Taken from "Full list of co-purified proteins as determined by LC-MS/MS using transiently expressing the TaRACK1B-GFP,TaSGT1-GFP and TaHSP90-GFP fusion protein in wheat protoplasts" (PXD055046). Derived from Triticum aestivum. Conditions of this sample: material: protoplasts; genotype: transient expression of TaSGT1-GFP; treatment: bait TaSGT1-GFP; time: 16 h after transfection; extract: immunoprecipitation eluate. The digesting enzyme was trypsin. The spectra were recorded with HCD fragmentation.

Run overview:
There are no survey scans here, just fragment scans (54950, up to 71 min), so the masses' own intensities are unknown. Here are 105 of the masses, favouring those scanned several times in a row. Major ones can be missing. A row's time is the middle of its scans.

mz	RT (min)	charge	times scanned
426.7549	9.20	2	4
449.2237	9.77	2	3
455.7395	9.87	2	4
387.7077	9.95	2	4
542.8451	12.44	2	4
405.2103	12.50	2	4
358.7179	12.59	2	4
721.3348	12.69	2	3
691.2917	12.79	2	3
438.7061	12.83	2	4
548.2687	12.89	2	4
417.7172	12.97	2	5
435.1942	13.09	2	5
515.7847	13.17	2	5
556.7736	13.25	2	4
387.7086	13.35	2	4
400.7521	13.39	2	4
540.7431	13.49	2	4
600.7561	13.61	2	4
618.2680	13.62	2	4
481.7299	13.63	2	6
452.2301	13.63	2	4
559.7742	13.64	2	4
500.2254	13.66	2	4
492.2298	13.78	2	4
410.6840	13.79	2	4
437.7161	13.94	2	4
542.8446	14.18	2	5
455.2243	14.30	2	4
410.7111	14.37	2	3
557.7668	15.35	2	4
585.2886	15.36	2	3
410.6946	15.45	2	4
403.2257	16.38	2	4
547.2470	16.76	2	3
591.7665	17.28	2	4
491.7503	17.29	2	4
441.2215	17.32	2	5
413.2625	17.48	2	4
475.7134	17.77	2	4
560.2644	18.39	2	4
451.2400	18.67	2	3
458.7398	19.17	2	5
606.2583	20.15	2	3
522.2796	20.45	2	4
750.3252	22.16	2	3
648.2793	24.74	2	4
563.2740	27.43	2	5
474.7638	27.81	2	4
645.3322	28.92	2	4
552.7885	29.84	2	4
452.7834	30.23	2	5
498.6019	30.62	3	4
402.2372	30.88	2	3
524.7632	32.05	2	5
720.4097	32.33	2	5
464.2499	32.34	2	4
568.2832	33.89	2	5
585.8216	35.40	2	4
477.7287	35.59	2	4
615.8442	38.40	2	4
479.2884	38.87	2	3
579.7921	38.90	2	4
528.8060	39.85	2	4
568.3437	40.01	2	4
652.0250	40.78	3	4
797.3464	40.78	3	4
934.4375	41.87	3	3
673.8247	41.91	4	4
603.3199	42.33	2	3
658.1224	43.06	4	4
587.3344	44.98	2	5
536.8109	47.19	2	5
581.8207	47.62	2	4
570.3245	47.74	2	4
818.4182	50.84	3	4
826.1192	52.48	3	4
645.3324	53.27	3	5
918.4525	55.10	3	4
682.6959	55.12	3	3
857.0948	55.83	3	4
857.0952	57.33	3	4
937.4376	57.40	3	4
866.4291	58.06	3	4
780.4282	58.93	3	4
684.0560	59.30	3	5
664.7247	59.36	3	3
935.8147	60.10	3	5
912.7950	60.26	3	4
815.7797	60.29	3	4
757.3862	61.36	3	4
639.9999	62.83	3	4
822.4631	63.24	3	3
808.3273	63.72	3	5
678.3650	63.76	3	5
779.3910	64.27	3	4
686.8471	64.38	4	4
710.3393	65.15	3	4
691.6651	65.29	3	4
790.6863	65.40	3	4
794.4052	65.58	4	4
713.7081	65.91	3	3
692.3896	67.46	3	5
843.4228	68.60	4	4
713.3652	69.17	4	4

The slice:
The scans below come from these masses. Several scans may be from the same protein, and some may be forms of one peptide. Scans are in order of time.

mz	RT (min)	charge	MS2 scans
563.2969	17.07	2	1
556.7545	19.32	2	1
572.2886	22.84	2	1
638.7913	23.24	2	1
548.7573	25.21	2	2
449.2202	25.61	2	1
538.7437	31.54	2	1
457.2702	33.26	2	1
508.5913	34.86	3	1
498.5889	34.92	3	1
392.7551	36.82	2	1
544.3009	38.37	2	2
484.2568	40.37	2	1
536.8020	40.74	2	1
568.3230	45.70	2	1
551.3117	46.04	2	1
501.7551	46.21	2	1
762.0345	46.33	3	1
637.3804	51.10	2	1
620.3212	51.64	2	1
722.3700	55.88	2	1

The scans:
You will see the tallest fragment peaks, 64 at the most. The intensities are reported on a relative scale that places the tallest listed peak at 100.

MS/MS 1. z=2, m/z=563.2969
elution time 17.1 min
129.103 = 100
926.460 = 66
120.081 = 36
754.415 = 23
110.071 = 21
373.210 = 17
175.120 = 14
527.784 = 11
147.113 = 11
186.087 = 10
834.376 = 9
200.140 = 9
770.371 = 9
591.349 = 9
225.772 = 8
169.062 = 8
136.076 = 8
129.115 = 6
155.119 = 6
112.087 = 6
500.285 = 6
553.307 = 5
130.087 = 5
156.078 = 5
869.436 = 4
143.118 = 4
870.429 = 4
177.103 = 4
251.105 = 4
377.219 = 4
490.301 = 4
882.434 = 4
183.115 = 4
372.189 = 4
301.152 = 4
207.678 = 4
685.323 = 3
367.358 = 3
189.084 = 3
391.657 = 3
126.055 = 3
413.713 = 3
Suggested sequence: AKGDYTLTTR (almost certain, 99%)
Source protein: Uncharacterized protein (LOC123060784, A0A3B6EHB2)
Ion assignments: 175.12 (y1 +R); 377.22 (y3 +TT); 490.30 (y4 +L); 591.35 (y5 +T); 754.42 (y6 +Y); 869.44 (y7 +D); 926.46 (y8 +G); 527.78 (y9^2 +K); 200.14 (b2 +AK); 372.19 (b4 +GD); 183.12 (b2-NH3); 301.15 (internal KGD); 112.09 (imm. R-NH3); 129.12 (imm. R); 136.08 (imm. Y)

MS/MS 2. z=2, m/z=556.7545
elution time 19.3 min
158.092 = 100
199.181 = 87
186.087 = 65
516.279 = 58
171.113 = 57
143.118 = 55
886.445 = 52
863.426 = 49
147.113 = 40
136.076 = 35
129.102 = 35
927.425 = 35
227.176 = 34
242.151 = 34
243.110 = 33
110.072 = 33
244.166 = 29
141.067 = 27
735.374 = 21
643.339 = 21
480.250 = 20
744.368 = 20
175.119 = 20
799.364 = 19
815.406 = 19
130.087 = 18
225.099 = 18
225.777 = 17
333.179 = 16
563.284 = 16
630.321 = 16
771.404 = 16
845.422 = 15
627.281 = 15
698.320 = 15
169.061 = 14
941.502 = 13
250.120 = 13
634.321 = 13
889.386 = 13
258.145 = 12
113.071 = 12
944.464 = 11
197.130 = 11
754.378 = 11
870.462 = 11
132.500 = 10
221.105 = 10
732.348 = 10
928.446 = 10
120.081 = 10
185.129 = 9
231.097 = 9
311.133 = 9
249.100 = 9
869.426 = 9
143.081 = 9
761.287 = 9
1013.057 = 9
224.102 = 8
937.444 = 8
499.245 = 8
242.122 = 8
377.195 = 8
Suggested sequence: NAGATAM[Oxidation]FGEK (almost certain, 99%)
Source protein: Probable alanine--tRNA ligase, chloroplastic (LOC123164644, A0A3B6TMV0)
Ion assignments: 147.11 (y1 +K); 333.18 (y3 +GE); 480.25 (y4 +F); 627.28 (y5 +M[Oxidation]); 698.32 (y6 +A); 799.36 (y7 +T); 927.43 (y9 +GA); 186.09 (b2 +NA); 243.11 (b3 +G); 129.10 (y1-H2O); 130.09 (y1-NH3); 258.15 (y2-H2O); 563.28 (y5-CH4SO); 634.32 (y6-CH4SO); 735.37 (y7-CH4SO); 863.43 (y9-CH4SO); 169.06 (b2-NH3); 225.10 (b3-H2O); 158.09 (a2); 120.08 (imm. F)

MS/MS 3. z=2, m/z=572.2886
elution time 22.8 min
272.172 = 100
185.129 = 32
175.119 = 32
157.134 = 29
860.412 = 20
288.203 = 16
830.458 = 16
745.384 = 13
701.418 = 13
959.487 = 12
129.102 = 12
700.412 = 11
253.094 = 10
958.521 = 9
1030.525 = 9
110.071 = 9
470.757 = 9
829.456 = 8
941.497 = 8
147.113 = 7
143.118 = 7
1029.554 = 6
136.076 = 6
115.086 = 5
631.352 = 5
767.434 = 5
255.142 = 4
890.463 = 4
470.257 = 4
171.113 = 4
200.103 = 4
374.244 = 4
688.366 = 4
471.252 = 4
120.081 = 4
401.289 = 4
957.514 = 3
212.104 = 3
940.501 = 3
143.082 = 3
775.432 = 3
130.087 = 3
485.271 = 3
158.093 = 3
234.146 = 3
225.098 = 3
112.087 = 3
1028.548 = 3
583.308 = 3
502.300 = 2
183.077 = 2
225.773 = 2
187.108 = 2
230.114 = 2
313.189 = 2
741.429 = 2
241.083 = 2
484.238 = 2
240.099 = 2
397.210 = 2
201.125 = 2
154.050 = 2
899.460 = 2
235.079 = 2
Suggested sequence: AASM[Oxidation]ALVSYSK (highly likely, 90%)
Source protein: Probable alanine--tRNA ligase, chloroplastic (LOC123164644, A0A3B6TMV0)
Ion assignments: 147.11 (y1 +K); 234.15 (y2 +S); 397.21 (y3 +Y); 484.24 (y4 +S); 583.31 (y5 +V); 767.43 (y7 +AL); 143.08 (b2 +AA); 230.11 (b3 +S); 129.10 (y1-H2O); 130.09 (y1-NH3); 212.10 (b3-H2O); 115.09 (a2); 136.08 (imm. Y)

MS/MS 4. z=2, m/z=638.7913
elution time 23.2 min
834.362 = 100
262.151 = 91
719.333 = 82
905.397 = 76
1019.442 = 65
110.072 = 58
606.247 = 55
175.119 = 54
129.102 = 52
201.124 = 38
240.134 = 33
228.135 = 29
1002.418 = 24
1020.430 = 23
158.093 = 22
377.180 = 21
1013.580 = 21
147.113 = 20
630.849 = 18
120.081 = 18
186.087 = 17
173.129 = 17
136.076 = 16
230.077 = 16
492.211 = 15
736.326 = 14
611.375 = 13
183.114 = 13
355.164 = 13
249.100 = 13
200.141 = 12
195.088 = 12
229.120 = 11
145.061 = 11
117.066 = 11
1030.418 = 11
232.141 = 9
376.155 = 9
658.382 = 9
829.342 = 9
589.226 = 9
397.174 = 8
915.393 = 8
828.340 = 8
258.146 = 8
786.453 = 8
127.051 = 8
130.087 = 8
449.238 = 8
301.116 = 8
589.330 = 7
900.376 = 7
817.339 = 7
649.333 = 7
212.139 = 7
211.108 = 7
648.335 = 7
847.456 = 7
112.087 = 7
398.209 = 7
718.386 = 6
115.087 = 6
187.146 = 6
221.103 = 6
Suggested sequence: GSLNADLNDDSR (almost certain, 99%)
Source protein: Probable alanine--tRNA ligase, chloroplastic (LOC123164644, A0A3B6TMV0)
Ion assignments: 175.12 (y1 +R); 262.15 (y2 +S); 377.18 (y3 +D); 492.21 (y4 +D); 606.25 (y5 +N); 719.33 (y6 +L); 834.36 (y7 +D); 905.40 (y8 +A); 1019.44 (y9 +N); 145.06 (b2 +GS); 258.15 (b3 +L); 158.09 (y1-NH3); 589.23 (y5-NH3); 817.34 (y7-NH3); 1002.42 (y9-NH3); 127.05 (b2-H2O); 240.13 (b3-H2O); 355.16 (b4-NH3); 117.07 (a2); 173.13 (internal SL-CO); 183.11 (internal SL-H2O); 186.09 (internal NA); 200.14 (internal LN-CO); 201.12 (internal SL); 228.14 (internal LN); 229.12 (internal DL); 230.08 (internal ND); 301.12 (internal NAD); 112.09 (imm. R-NH3)

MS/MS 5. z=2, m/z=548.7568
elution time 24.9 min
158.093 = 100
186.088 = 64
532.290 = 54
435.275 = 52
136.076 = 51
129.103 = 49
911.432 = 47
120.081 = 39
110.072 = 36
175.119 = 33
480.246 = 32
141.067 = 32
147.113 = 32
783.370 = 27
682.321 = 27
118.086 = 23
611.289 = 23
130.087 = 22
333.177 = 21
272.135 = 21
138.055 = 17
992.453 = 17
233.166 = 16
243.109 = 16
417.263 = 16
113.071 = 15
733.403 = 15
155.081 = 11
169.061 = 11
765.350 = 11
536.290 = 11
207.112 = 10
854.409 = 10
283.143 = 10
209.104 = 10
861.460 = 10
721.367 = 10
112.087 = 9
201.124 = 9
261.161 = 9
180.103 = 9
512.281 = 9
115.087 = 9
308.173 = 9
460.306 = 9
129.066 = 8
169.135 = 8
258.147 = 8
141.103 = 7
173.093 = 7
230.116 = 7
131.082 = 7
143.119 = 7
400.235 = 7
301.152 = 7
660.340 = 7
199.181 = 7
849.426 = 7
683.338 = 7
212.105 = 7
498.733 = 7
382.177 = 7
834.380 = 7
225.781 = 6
Relative to scan 2, this peptide measures about 16.00 Da lighter. Shared peaks include that scan's b2, b3, y1, y3 and y4. Shifted by that mass: scan 2's y5 to 611.29, y6 to 682.32, y7 to 783.37, y9 to 911.43.
Suggested sequence: NAGATAMFGEK (almost certain, 99%)
Source protein: Probable alanine--tRNA ligase, chloroplastic (LOC123164644, A0A3B6TMV0)
Ion assignments: 147.11 (y1 +K); 333.18 (y3 +GE); 480.25 (y4 +F); 611.29 (y5 +M); 682.32 (y6 +A); 783.37 (y7 +T); 854.41 (y8 +A); 911.43 (y9 +G); 186.09 (b2 +NA); 243.11 (b3 +G); 129.10 (y1-H2O); 130.09 (y1-NH3); 258.15 (y2-H2O); 169.06 (b2-NH3); 158.09 (a2); 129.07 (internal AG); 155.08 (internal AT-H2O); 173.09 (internal AT); 212.11 (internal GAT-H2O); 230.12 (internal GAT); 301.15 (internal AGAT); 120.08 (imm. F)

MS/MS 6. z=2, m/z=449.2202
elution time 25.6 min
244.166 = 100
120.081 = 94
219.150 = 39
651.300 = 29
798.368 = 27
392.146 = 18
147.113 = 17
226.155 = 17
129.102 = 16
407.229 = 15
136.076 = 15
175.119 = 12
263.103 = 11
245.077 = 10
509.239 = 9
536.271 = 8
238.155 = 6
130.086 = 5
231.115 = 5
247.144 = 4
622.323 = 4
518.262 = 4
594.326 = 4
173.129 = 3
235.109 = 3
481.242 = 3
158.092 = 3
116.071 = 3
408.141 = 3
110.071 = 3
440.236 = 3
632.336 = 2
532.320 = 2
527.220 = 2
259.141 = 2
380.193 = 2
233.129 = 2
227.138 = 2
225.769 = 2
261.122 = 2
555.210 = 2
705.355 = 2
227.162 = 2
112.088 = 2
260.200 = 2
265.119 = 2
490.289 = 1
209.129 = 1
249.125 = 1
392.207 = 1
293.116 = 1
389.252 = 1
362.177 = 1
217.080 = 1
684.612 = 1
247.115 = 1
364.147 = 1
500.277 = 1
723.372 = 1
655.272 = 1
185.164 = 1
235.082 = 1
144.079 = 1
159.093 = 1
Suggested sequence: VFDEYPK (almost certain, 99%)
Source protein: Glutathione S-transferase 2 (GSTA2, P30111)
Ion assignments: 147.11 (y1 +K); 244.17 (y2 +P); 407.23 (y3 +Y); 536.27 (y4 +E); 651.30 (y5 +D); 798.37 (y6 +F); 247.14 (b2 +VF); 129.10 (y1-H2O); 130.09 (y1-NH3); 226.16 (y2-H2O); 227.14 (y2-NH3); 518.26 (y4-H2O); 219.15 (a2); 217.08 (internal DE-CO); 233.13 (internal YP-CO); 235.11 (internal FD-CO); 245.08 (internal DE); 261.12 (internal YP); 263.10 (internal FD); 392.15 (internal FDE); 408.14 (internal DEY); 555.21 (internal FDEY); 120.08 (imm. F); 136.08 (imm. Y)

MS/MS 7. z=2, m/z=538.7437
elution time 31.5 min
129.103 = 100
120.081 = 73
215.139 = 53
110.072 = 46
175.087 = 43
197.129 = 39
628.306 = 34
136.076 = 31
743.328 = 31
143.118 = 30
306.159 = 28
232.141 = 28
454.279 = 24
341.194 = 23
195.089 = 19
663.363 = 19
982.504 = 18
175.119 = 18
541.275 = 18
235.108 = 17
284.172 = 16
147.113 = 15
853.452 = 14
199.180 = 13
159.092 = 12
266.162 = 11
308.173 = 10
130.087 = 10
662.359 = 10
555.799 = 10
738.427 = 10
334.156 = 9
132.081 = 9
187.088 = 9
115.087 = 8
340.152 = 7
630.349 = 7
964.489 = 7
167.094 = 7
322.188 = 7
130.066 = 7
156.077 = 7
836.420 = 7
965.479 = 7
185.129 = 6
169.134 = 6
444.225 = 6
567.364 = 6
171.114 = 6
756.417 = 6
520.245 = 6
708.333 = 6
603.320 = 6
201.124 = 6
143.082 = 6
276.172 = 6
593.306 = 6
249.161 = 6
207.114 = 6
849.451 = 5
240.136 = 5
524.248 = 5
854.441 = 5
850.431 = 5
Suggested sequence: FWDSPPDGR (almost certain, 99%)
Source protein: Uncharacterized protein (LOC123060784, A0A3B6EHB2)
Ion assignments: 175.12 (y1 +R); 232.14 (y2 +G); 444.23 (y4 +PD); 541.28 (y5 +P); 628.31 (y6 +S); 743.33 (y7 +D); 334.16 (b2 +FW); 524.25 (y5-NH3); 306.16 (a2); 120.08 (imm. F); 159.09 (imm. W)

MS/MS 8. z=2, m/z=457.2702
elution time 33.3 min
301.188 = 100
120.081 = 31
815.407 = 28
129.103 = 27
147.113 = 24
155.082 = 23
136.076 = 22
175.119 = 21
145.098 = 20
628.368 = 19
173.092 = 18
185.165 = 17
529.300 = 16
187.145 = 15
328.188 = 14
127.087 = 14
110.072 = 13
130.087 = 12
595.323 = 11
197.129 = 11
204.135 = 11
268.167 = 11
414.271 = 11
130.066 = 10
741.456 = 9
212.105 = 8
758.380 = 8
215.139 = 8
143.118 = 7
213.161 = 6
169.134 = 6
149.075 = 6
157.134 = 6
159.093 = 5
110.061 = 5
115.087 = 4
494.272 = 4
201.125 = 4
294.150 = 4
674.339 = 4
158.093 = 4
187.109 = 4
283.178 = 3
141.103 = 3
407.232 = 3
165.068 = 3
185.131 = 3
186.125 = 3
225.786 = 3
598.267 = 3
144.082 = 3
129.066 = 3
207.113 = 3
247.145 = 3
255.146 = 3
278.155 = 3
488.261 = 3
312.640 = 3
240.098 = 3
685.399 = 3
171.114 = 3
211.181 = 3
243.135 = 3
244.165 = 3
Suggested sequence: ATLVDIPGK (almost certain, 99%)
Source protein: Glutathione reductase (CFC21_085252, A0A9R1L8F2)
Ion assignments: 147.11 (y1 +K); 204.14 (y2 +G); 301.19 (y3 +P); 414.27 (y4 +I); 529.30 (y5 +D); 628.37 (y6 +V); 741.46 (y7 +L); 173.09 (b2 +AT); 129.10 (y1-H2O); 130.09 (y1-NH3); 186.13 (y2-H2O); 187.11 (y2-NH3); 283.18 (y3-H2O); 155.08 (b2-H2O); 268.17 (b3-H2O); 145.10 (a2); 185.17 (internal LV-CO); 187.15 (internal TL-CO); 197.13 (internal TL-H2O); 213.16 (internal LV); 215.14 (internal TL); 328.19 (internal LVD)

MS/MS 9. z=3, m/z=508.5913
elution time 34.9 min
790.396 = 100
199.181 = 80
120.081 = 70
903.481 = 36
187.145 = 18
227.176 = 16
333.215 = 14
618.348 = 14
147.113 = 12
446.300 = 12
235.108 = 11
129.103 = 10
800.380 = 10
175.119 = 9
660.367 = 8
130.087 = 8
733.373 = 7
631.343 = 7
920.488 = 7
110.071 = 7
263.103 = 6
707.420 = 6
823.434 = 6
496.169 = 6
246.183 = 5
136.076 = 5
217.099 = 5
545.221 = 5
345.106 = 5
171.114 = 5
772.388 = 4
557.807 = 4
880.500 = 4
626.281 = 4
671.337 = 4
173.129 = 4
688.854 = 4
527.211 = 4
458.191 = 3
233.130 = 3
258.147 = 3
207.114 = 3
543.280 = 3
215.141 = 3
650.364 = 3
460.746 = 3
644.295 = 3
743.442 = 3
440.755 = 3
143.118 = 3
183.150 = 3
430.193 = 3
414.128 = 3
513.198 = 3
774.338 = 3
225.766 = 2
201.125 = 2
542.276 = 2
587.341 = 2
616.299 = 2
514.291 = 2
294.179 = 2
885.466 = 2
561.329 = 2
Suggested sequence: FDFSFHRPLTEK (almost certain, 99%)
Source protein: Probable alanine--tRNA ligase, chloroplastic (LOC123164644, A0A3B6TMV0)
Ion assignments: 147.11 (y1 +K); 587.34 (y5); 294.18 (y5^2); 743.44 (y6 +R); 880.50 (y7 +H); 440.76 (y7^2); 514.29 (y8^2 +F); 557.81 (y9^2 +S); 631.34 (y10^2 +F); 688.85 (y11^2 +D); 263.10 (b2 +FD); 129.10 (y1-H2O); 130.09 (y1-NH3); 258.15 (y2-H2O); 616.30 (b10-NH3^2); 235.11 (a2); 110.07 (imm. H); 120.08 (imm. F)

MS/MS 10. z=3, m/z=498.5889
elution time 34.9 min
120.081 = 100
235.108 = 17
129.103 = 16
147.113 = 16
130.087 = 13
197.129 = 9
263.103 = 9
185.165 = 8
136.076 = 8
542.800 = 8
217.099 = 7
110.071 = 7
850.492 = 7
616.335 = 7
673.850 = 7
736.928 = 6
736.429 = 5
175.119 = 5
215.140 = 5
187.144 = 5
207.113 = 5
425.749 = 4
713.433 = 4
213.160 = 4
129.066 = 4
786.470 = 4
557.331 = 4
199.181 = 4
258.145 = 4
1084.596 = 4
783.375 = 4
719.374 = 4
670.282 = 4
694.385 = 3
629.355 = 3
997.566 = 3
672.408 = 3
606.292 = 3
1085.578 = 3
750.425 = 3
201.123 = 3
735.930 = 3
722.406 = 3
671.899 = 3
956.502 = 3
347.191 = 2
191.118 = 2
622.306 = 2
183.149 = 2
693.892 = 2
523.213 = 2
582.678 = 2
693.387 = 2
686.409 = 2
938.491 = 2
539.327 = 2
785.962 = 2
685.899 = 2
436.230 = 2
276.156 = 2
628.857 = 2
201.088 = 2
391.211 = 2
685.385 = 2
Suggested sequence: FDFSFHRPLAEK (almost certain, 99%)
Source protein: a variant or close relative of Probable alanine--tRNA ligase, chloroplastic (LOC123164644, A0A3B6TMV0)
Ion assignments: 147.11 (y1 +K); 276.16 (y2 +E); 347.19 (y3 +A); 557.33 (y5 +PL); 713.43 (y6 +R); 850.49 (y7 +H); 425.75 (y7^2); 997.57 (y8 +F); 1084.60 (y9 +S); 542.80 (y9^2); 616.34 (y10^2 +F); 673.85 (y11^2 +D); 263.10 (b2 +FD); 129.10 (y1-H2O); 130.09 (y1-NH3); 258.15 (y2-H2O); 235.11 (a2); 201.09 (internal AE); 110.07 (imm. H); 120.08 (imm. F)

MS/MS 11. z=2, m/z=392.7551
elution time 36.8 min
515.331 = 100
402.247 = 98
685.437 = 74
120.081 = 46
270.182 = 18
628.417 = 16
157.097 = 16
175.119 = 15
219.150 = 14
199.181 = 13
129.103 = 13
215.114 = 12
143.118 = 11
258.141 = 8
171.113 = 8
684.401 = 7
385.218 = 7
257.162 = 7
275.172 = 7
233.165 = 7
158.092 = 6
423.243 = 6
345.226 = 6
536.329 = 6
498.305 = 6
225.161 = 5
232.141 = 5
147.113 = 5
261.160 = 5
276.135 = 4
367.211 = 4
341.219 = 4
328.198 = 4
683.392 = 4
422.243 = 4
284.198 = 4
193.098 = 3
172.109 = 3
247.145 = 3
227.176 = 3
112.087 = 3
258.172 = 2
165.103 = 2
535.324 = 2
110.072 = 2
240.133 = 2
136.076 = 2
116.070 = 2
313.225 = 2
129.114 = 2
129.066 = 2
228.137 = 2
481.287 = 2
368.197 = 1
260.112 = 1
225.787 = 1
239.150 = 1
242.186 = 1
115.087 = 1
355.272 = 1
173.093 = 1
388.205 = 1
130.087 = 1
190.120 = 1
Suggested sequence: VGIIGLGR (about even, 50%) or VGLLGLGR (about even, 50%)
These differ only by I and L, which have the same mass.
Source protein: Uncharacterized protein (LOC123060784, A0A3B6EHB2)
Ion assignments under the best match: 175.12 (y1 +R); 232.14 (y2 +G); 345.23 (y3 +L); 402.25 (y4 +G); 515.33 (y5 +I); 258.17 (y5^2); 628.42 (y6 +I); 685.44 (y7 +G); 157.10 (b2 +VG); 270.18 (b3 +I); 158.09 (y1-NH3); 215.11 (y2-NH3); 328.20 (y3-NH3); 385.22 (y4-NH3); 498.31 (y5-NH3); 129.10 (a2); 242.19 (a3); 143.12 (internal GI-CO); 171.11 (internal GI); 199.18 (internal II-CO); 227.18 (internal II); 228.14 (internal GLG); 284.20 (internal GII); 341.22 (internal GIIG); 112.09 (imm. R-NH3); 129.11 (imm. R)

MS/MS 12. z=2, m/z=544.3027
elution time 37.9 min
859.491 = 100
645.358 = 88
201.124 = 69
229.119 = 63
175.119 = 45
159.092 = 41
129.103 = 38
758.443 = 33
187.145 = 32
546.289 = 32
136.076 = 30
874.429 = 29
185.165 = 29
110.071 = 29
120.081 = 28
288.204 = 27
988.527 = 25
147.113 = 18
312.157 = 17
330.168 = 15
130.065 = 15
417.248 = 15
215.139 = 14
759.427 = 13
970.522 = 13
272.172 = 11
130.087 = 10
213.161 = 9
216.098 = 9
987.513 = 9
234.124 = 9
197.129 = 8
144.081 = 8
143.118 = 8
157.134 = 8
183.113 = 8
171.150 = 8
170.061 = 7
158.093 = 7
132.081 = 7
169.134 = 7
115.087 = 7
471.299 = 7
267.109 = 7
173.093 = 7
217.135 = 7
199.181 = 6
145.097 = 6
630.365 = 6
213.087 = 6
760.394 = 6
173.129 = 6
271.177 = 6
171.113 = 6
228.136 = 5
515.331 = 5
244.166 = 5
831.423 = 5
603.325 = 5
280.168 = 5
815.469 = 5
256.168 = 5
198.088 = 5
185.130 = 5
Suggested sequence: VETIVEELR (almost certain, 99%)
Source protein: Probable alanine--tRNA ligase, chloroplastic (LOC123164644, A0A3B6TMV0)
Ion assignments: 175.12 (y1 +R); 288.20 (y2 +L); 417.25 (y3 +E); 546.29 (y4 +E); 645.36 (y5 +V); 758.44 (y6 +I); 859.49 (y7 +T); 988.53 (y8 +E); 229.12 (b2 +VE); 330.17 (b3 +T); 158.09 (y1-NH3); 271.18 (y2-NH3); 970.52 (y8-H2O); 312.16 (b3-H2O); 201.12 (a2); 185.17 (internal IV-CO); 187.15 (internal TI-CO); 197.13 (internal TI-H2O); 213.16 (internal IV); 215.14 (internal TI)

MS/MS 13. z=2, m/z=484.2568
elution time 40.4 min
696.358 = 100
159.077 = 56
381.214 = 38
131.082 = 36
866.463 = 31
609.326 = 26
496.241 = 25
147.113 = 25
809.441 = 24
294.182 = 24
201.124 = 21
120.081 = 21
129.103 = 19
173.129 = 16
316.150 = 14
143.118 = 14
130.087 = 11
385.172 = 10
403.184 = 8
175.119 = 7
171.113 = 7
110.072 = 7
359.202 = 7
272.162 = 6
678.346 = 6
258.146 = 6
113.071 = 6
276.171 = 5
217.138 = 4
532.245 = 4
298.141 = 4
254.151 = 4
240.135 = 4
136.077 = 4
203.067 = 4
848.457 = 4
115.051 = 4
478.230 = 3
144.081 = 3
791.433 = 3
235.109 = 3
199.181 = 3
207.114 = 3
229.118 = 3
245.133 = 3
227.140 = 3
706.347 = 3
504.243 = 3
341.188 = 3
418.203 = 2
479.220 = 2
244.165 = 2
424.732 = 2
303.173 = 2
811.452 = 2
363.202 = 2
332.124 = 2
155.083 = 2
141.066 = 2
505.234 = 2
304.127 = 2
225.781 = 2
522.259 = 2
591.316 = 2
Suggested sequence: TGLSLDSFK (almost certain, 99%)
Source protein: peptidylprolyl isomerase (LOC123071740, A0A9R1FP25)
Ion assignments: 147.11 (y1 +K); 294.18 (y2 +F); 381.21 (y3 +S); 496.24 (y4 +D); 609.33 (y5 +L); 696.36 (y6 +S); 809.44 (y7 +L); 866.46 (y8 +G); 159.08 (b2 +TG); 272.16 (b3 +L); 129.10 (y1-H2O); 130.09 (y1-NH3); 276.17 (y2-H2O); 363.20 (y3-H2O); 478.23 (y4-H2O); 591.32 (y5-H2O); 678.35 (y6-H2O); 791.43 (y7-H2O); 848.46 (y8-H2O); 424.73 (y8-H2O^2); 141.07 (b2-H2O); 254.15 (b3-H2O); 131.08 (a2); 244.17 (a3); 143.12 (internal GL-CO); 171.11 (internal GL); 173.13 (internal LS-CO); 201.12 (internal LS); 203.07 (internal DS); 207.11 (internal SF-CO); 229.12 (internal LD); 235.11 (internal SF); 240.14 (internal GLS-H2O); 258.15 (internal GLS); 298.14 (internal SLD-H2O); 316.15 (internal SLD); 403.18 (internal SLDS); 120.08 (imm. F)

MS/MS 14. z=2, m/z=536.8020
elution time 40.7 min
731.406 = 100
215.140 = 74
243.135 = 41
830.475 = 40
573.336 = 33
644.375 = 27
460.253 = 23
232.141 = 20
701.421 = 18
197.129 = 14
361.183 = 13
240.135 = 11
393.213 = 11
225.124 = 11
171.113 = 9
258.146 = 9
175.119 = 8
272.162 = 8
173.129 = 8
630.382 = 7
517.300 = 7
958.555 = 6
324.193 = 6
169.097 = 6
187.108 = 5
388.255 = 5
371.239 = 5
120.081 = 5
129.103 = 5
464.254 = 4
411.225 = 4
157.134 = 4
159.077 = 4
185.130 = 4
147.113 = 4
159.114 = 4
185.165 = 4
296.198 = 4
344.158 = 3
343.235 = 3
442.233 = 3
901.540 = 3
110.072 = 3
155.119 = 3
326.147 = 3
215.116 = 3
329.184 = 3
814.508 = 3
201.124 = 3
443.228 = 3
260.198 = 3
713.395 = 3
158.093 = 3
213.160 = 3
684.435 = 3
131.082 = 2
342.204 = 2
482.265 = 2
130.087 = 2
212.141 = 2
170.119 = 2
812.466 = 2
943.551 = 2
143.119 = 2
Suggested sequence: ELVSALVEGR (almost certain, 99%)
Source protein: Uncharacterized protein (LOC123060784, A0A3B6EHB2)
Ion assignments: 175.12 (y1 +R); 232.14 (y2 +G); 361.18 (y3 +E); 460.25 (y4 +V); 573.34 (y5 +L); 644.38 (y6 +A); 731.41 (y7 +S); 830.48 (y8 +V); 943.55 (y9 +L); 243.14 (b2 +EL); 342.20 (b3 +V); 158.09 (y1-NH3); 215.12 (y2-NH3); 344.16 (y3-NH3); 443.23 (y4-NH3); 713.40 (y7-H2O); 812.47 (y8-H2O); 225.12 (b2-H2O); 324.19 (b3-H2O); 411.23 (b4-H2O); 482.27 (b5-H2O); 215.14 (a2); 131.08 (internal SA-CO); 157.13 (internal AL-CO); 159.08 (internal SA); 159.11 (internal VS-CO); 169.10 (internal VS-H2O); 185.13 (internal AL); 185.17 (internal LV-CO); 187.11 (internal VS); 213.16 (internal LV); 240.14 (internal VSA-H2O); 258.15 (internal VSA); 272.16 (internal SAL)

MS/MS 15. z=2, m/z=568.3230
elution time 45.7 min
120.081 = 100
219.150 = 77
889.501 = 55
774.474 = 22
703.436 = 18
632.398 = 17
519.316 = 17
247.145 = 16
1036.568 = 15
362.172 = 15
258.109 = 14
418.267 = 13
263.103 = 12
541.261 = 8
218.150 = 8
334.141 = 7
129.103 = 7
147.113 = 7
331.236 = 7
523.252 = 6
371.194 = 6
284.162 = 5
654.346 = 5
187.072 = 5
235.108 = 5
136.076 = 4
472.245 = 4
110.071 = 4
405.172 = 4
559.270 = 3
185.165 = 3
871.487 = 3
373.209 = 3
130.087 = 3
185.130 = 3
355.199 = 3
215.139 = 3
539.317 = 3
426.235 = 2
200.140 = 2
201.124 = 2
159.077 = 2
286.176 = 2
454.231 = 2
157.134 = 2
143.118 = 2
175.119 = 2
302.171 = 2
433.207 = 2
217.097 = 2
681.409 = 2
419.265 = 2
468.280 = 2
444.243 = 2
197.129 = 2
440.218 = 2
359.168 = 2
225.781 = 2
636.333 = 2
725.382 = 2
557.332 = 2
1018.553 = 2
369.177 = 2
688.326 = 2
Suggested sequence: VFDAALTSLAK (almost certain, 99%)
Source protein: peptidylprolyl isomerase (LOC123071740, A0A9R1FP25)
Ion assignments: 147.11 (y1 +K); 218.15 (y2 +A); 331.24 (y3 +L); 418.27 (y4 +S); 519.32 (y5 +T); 632.40 (y6 +L); 703.44 (y7 +A); 774.47 (y8 +A); 889.50 (y9 +D); 1036.57 (y10 +F); 247.15 (b2 +VF); 362.17 (b3 +D); 433.21 (b4 +A); 129.10 (y1-H2O); 130.09 (y1-NH3); 200.14 (y2-H2O); 201.12 (y2-NH3); 871.49 (y9-H2O); 1018.55 (y10-H2O); 219.15 (a2); 157.13 (internal AL-CO); 159.08 (internal DA-CO); 185.13 (internal AL); 187.07 (internal DA); 197.13 (internal LT-H2O); 215.14 (internal LT); 235.11 (internal FD-CO); 258.11 (internal DAA); 263.10 (internal FD); 284.16 (internal LTS-H2O); 286.18 (internal ALT); 302.17 (internal LTS); 334.14 (internal FDA); 371.19 (internal DAAL); 373.21 (internal ALTS); 120.08 (imm. F)

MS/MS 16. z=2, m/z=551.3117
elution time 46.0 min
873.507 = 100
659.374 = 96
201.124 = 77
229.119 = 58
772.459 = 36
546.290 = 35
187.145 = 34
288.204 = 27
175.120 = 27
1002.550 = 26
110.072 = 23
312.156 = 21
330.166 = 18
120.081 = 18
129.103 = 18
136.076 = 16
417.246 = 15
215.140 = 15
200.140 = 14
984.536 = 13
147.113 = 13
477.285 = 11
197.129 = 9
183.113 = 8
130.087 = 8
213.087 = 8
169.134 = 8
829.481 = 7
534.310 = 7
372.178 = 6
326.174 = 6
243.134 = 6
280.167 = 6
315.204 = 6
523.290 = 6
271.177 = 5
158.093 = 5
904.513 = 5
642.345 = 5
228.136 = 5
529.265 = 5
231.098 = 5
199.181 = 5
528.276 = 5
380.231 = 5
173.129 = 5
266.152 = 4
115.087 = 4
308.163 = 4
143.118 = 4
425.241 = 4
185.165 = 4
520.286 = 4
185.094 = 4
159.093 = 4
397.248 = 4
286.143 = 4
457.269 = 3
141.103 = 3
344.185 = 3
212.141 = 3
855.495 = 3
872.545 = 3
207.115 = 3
Suggested sequence: VETILEELR (almost certain, 99%)
Source protein: a variant or close relative of Probable alanine--tRNA ligase, chloroplastic (LOC123164644, A0A3B6TMV0)
Ion assignments: 175.12 (y1 +R); 288.20 (y2 +L); 417.25 (y3 +E); 546.29 (y4 +E); 659.37 (y5 +L); 772.46 (y6 +I); 873.51 (y7 +T); 1002.55 (y8 +E); 229.12 (b2 +VE); 330.17 (b3 +T); 158.09 (y1-NH3); 271.18 (y2-NH3); 528.28 (y4-H2O); 529.27 (y4-NH3); 642.35 (y5-NH3); 855.50 (y7-H2O); 984.54 (y8-H2O); 312.16 (b3-H2O); 425.24 (b4-H2O); 201.12 (a2); 187.15 (internal TI-CO); 197.13 (internal TI-H2O); 213.09 (internal ET-H2O); 215.14 (internal TI); 231.10 (internal ET); 243.13 (internal LE); 326.17 (internal ETI-H2O); 344.19 (internal ETI); 372.18 (internal LEE); 457.27 (internal ETIL)

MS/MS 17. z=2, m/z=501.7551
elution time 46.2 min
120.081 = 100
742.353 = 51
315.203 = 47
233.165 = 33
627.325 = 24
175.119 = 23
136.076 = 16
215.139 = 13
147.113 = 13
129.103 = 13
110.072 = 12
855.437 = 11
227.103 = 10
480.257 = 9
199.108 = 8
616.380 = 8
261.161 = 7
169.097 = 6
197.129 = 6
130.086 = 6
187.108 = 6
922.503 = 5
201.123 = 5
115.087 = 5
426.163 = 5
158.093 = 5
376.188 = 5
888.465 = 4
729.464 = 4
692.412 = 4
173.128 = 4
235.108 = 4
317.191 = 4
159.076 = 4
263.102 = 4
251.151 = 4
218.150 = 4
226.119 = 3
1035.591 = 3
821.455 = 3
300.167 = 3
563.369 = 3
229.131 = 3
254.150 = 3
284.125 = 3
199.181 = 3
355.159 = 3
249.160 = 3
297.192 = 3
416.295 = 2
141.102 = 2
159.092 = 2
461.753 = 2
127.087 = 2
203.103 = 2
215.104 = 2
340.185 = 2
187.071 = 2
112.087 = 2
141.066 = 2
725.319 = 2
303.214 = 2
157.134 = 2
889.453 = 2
Suggested sequence: FLDFYAAR (almost certain, 99%)
Source protein: Probable alanine--tRNA ligase, chloroplastic (LOC123164644, A0A3B6TMV0)
Ion assignments: 175.12 (y1 +R); 317.19 (y3 +AA); 480.26 (y4 +Y); 627.33 (y5 +F); 742.35 (y6 +D); 855.44 (y7 +L); 261.16 (b2 +FL); 376.19 (b3 +D); 158.09 (y1-NH3); 229.13 (y2-NH3); 300.17 (y3-NH3); 233.17 (a2); 235.11 (internal YA); 263.10 (internal DF); 426.16 (internal DFY); 112.09 (imm. R-NH3); 120.08 (imm. F); 136.08 (imm. Y)

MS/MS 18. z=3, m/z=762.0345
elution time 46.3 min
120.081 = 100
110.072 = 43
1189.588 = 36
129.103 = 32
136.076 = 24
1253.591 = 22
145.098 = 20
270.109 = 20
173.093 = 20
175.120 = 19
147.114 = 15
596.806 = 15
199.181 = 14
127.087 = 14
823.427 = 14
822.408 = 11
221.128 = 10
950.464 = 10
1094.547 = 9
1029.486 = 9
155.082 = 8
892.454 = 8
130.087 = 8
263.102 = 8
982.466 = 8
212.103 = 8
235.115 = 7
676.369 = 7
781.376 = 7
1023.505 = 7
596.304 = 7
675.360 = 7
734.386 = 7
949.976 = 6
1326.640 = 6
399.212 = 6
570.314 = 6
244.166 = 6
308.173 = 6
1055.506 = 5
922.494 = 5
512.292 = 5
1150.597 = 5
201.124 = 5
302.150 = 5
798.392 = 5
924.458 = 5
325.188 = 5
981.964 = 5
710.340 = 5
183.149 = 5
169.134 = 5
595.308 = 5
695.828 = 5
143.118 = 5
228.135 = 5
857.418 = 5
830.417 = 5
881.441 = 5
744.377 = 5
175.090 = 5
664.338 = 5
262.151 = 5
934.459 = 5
Suggested sequence: ATFDSTVGIHPSAAEEFVTM[Oxidation]R isolated at M+2 (highly likely, 85%)
Source protein: Glutathione reductase (CFC21_085252, A0A9R1L8F2)
Ion assignments: 175.12 (y1 +R); 212.10 (y3^2 +TM[Oxidation]); 798.39 (y6 +EFV); 1253.59 (y11); 695.83 (y12^2 +H); 830.42 (y15^2 +VGI); 924.46 (y17^2 +ST); 981.96 (y18^2 +D); 1055.51 (y19^2 +F); 173.09 (b2 +AT); 892.45 (b9); 734.39 (y6-CH4SO); 1189.59 (y11-CH4SO); 949.98 (y18-CH4SO^2); 1023.51 (y19-CH4SO^2); 155.08 (b2-H2O); 302.15 (b3-H2O); 145.10 (a2); 201.12 (internal TV); 263.10 (internal FD); 308.17 (internal GIH); 110.07 (imm. H); 120.08 (imm. F); 982.47 (y18^2+i)

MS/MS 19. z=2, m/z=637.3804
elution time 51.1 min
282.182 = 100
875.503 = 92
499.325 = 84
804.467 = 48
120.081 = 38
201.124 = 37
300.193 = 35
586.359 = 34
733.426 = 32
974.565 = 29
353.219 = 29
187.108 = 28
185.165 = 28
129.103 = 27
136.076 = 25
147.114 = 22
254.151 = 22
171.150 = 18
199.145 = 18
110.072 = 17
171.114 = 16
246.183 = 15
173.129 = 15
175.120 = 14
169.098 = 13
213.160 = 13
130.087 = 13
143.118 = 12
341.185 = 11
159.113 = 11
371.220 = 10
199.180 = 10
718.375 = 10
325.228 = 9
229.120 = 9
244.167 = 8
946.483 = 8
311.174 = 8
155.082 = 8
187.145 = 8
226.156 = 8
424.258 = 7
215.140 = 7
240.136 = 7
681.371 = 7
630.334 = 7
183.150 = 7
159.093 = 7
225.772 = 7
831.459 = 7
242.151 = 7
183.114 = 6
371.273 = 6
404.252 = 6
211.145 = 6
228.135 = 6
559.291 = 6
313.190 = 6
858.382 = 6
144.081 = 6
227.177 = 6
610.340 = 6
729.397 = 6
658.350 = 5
Suggested sequence: VSLVAAFSPGVVK (almost certain, 99%)
Source protein: Probable alanine--tRNA ligase, chloroplastic (LOC123164644, A0A3B6TMV0)
Ion assignments: 147.11 (y1 +K); 246.18 (y2 +V); 499.33 (y5 +PGV); 586.36 (y6 +S); 733.43 (y7 +F); 804.47 (y8 +A); 875.50 (y9 +A); 974.57 (y10 +V); 187.11 (b2 +VS); 300.19 (b3 +L); 129.10 (y1-H2O); 130.09 (y1-NH3); 169.10 (b2-H2O); 282.18 (b3-H2O); 159.11 (a2); 143.12 (internal VA-CO); 155.08 (internal PG); 171.11 (internal VA); 171.15 (internal VV-CO); 173.13 (internal SL-CO); 183.11 (internal SL-H2O); 185.17 (internal LV-CO); 199.15 (internal VV); 201.12 (internal SL); 213.16 (internal LV); 242.15 (internal VAA); 254.15 (internal PGV); 341.19 (internal SPGV); 353.22 (internal PGVV); 120.08 (imm. F)

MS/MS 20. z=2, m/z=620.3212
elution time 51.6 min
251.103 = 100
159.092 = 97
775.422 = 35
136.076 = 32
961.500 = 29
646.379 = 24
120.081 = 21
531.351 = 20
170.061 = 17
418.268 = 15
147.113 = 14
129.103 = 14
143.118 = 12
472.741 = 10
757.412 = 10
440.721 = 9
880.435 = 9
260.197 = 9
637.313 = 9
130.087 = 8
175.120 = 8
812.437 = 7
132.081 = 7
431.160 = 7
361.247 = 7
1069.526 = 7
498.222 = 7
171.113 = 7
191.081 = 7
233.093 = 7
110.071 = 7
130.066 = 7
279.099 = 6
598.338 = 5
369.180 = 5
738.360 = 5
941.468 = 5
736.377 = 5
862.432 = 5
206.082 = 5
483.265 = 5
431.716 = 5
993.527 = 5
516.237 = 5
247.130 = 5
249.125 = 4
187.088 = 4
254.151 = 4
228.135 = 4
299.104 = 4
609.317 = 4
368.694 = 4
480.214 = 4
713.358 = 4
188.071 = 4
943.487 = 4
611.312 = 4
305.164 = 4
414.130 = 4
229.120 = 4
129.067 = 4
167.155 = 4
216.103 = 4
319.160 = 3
Suggested sequence: GLGAEVDLFYR (almost certain, 99%)
Source protein: Glutathione reductase (CFC21_085252, A0A9R1L8F2)
Ion assignments: 175.12 (y1 +R); 598.34 (y4 +LFY); 713.36 (y5 +D); 812.44 (y6 +V); 941.47 (y7 +E); 1069.53 (y9 +GA); 171.11 (b2 +GL); 228.14 (b3 +G); 143.12 (a2); 611.31 (p-H2O^2); 120.08 (imm. F); 136.08 (imm. Y)
Further peaks fit a co-eluting peptide: DYWEDIGTIK [z=2] - 147.11 (y1); 260.20 (y2); 279.10 (b2); 361.25 (y3); 418.27 (y4); 531.35 (y5); 646.38 (y6); 775.42 (y7); 961.50 (y8)

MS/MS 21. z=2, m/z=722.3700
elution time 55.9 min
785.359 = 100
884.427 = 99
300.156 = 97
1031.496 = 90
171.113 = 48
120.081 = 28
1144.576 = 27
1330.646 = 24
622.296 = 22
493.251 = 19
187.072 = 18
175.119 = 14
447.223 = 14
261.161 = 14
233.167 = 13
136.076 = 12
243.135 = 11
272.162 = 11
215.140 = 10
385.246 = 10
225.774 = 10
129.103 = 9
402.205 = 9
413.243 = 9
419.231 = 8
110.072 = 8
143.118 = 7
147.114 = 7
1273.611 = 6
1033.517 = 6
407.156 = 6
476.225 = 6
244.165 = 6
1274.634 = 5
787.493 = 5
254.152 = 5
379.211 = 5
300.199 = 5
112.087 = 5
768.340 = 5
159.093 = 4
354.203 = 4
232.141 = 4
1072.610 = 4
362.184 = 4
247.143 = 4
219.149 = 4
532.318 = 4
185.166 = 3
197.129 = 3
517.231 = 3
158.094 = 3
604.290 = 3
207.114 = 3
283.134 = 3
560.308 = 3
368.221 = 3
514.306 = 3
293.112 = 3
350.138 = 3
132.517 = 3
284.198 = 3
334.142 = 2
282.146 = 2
Suggested sequence: IGELFVYENFGR (almost certain, 99%)
Source protein: Tyrosine phosphorylation protein A (TypA1, U3RA73)
Ion assignments: 175.12 (y1 +R); 232.14 (y2 +G); 379.21 (y3 +F); 493.25 (y4 +N); 622.30 (y5 +E); 785.36 (y6 +Y); 884.43 (y7 +V); 1031.50 (y8 +F); 1144.58 (y9 +L); 1330.65 (y11 +GE); 171.11 (b2 +IG); 300.16 (b3 +E); 413.24 (b4 +L); 560.31 (b5 +F); 158.09 (y1-NH3); 362.18 (y3-NH3); 476.23 (y4-NH3); 604.29 (y5-H2O); 768.34 (y6-NH3); 282.15 (b3-H2O); 143.12 (a2); 272.16 (a3); 385.25 (a4); 187.07 (internal GE); 215.14 (internal EL-CO); 219.15 (internal FV-CO); 233.17 (internal LF-CO); 243.14 (internal EL); 247.14 (internal FV); 261.16 (internal LF); 293.11 (internal YE); 407.16 (internal YEN); 447.22 (internal GELF); 112.09 (imm. R-NH3); 120.08 (imm. F); 136.08 (imm. Y)

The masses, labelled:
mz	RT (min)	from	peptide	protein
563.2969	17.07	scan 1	AKGDYTLTTR	Uncharacterized protein (A0A3B6EHB2)
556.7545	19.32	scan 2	NAGATAM[Oxidation]FGEK	Probable alanine--tRNA ligase, chloroplastic (A0A3B6TMV0)
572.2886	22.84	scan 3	AASM[Oxidation]ALVSYSK	Probable alanine--tRNA ligase, chloroplastic (A0A3B6TMV0)
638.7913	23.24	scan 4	GSLNADLNDDSR	Probable alanine--tRNA ligase, chloroplastic (A0A3B6TMV0)
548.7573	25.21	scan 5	NAGATAMFGEK	Probable alanine--tRNA ligase, chloroplastic (A0A3B6TMV0)
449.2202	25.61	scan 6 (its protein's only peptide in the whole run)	VFDEYPK	GSTA2 (rests on one peptide)
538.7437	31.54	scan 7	FWDSPPDGR	Uncharacterized protein (A0A3B6EHB2)
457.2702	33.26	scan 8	ATLVDIPGK	Glutathione reductase (A0A9R1L8F2)
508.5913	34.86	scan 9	FDFSFHRPLTEK	Probable alanine--tRNA ligase, chloroplastic (A0A3B6TMV0)
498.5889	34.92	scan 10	FDFSFHRPLAEK	a variant or close relative of Probable alanine--tRNA ligase, chloroplastic (A0A3B6TMV0)
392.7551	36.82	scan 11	VGIIGLGR (I or L uncertain)	Uncharacterized protein (A0A3B6EHB2)
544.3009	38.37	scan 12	VETIVEELR	Probable alanine--tRNA ligase, chloroplastic (A0A3B6TMV0)
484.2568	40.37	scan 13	TGLSLDSFK	peptidylprolyl isomerase (A0A9R1FP25)
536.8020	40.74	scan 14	ELVSALVEGR	Uncharacterized protein (A0A3B6EHB2)
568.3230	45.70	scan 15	VFDAALTSLAK	peptidylprolyl isomerase (A0A9R1FP25)
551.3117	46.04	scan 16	VETILEELR	a variant or close relative of Probable alanine--tRNA ligase, chloroplastic (A0A3B6TMV0)
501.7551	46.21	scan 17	FLDFYAAR	Probable alanine--tRNA ligase, chloroplastic (A0A3B6TMV0)
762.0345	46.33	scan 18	ATFDSTVGIHPSAAEEFVTM[Oxidation]R isolated at M+2	Glutathione reductase (A0A9R1L8F2)
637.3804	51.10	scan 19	VSLVAAFSPGVVK	Probable alanine--tRNA ligase, chloroplastic (A0A3B6TMV0)
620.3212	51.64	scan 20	GLGAEVDLFYR	Glutathione reductase (A0A9R1L8F2)
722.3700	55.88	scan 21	IGELFVYENFGR	TypA1

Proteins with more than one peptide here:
- Scans 1, 7, 11 and 14: 4 peptides of Uncharacterized protein (LOC123060784, A0A3B6EHB2). These scans cover residues 31-39, 137-146, 152-159 and 245-254 of its 318 residues.
- Scans 2, 3, 4, 5, 9, 10, 12, 16, 17 and 19: 9 peptides of Probable alanine--tRNA ligase, chloroplastic (LOC123164644, A0A3B6TMV0) or of its close relatives.
- Scans 8, 18 and 20: 3 peptides of Glutathione reductase (CFC21_085252, A0A9R1L8F2). These scans cover residues 176-184, 221-231 and 460-480 of its 503 residues.
- Scans 13 and 15: 2 peptides of peptidylprolyl isomerase (LOC123071740, A0A9R1FP25). These scans cover residues 79-87 and 112-122 of its 250 residues.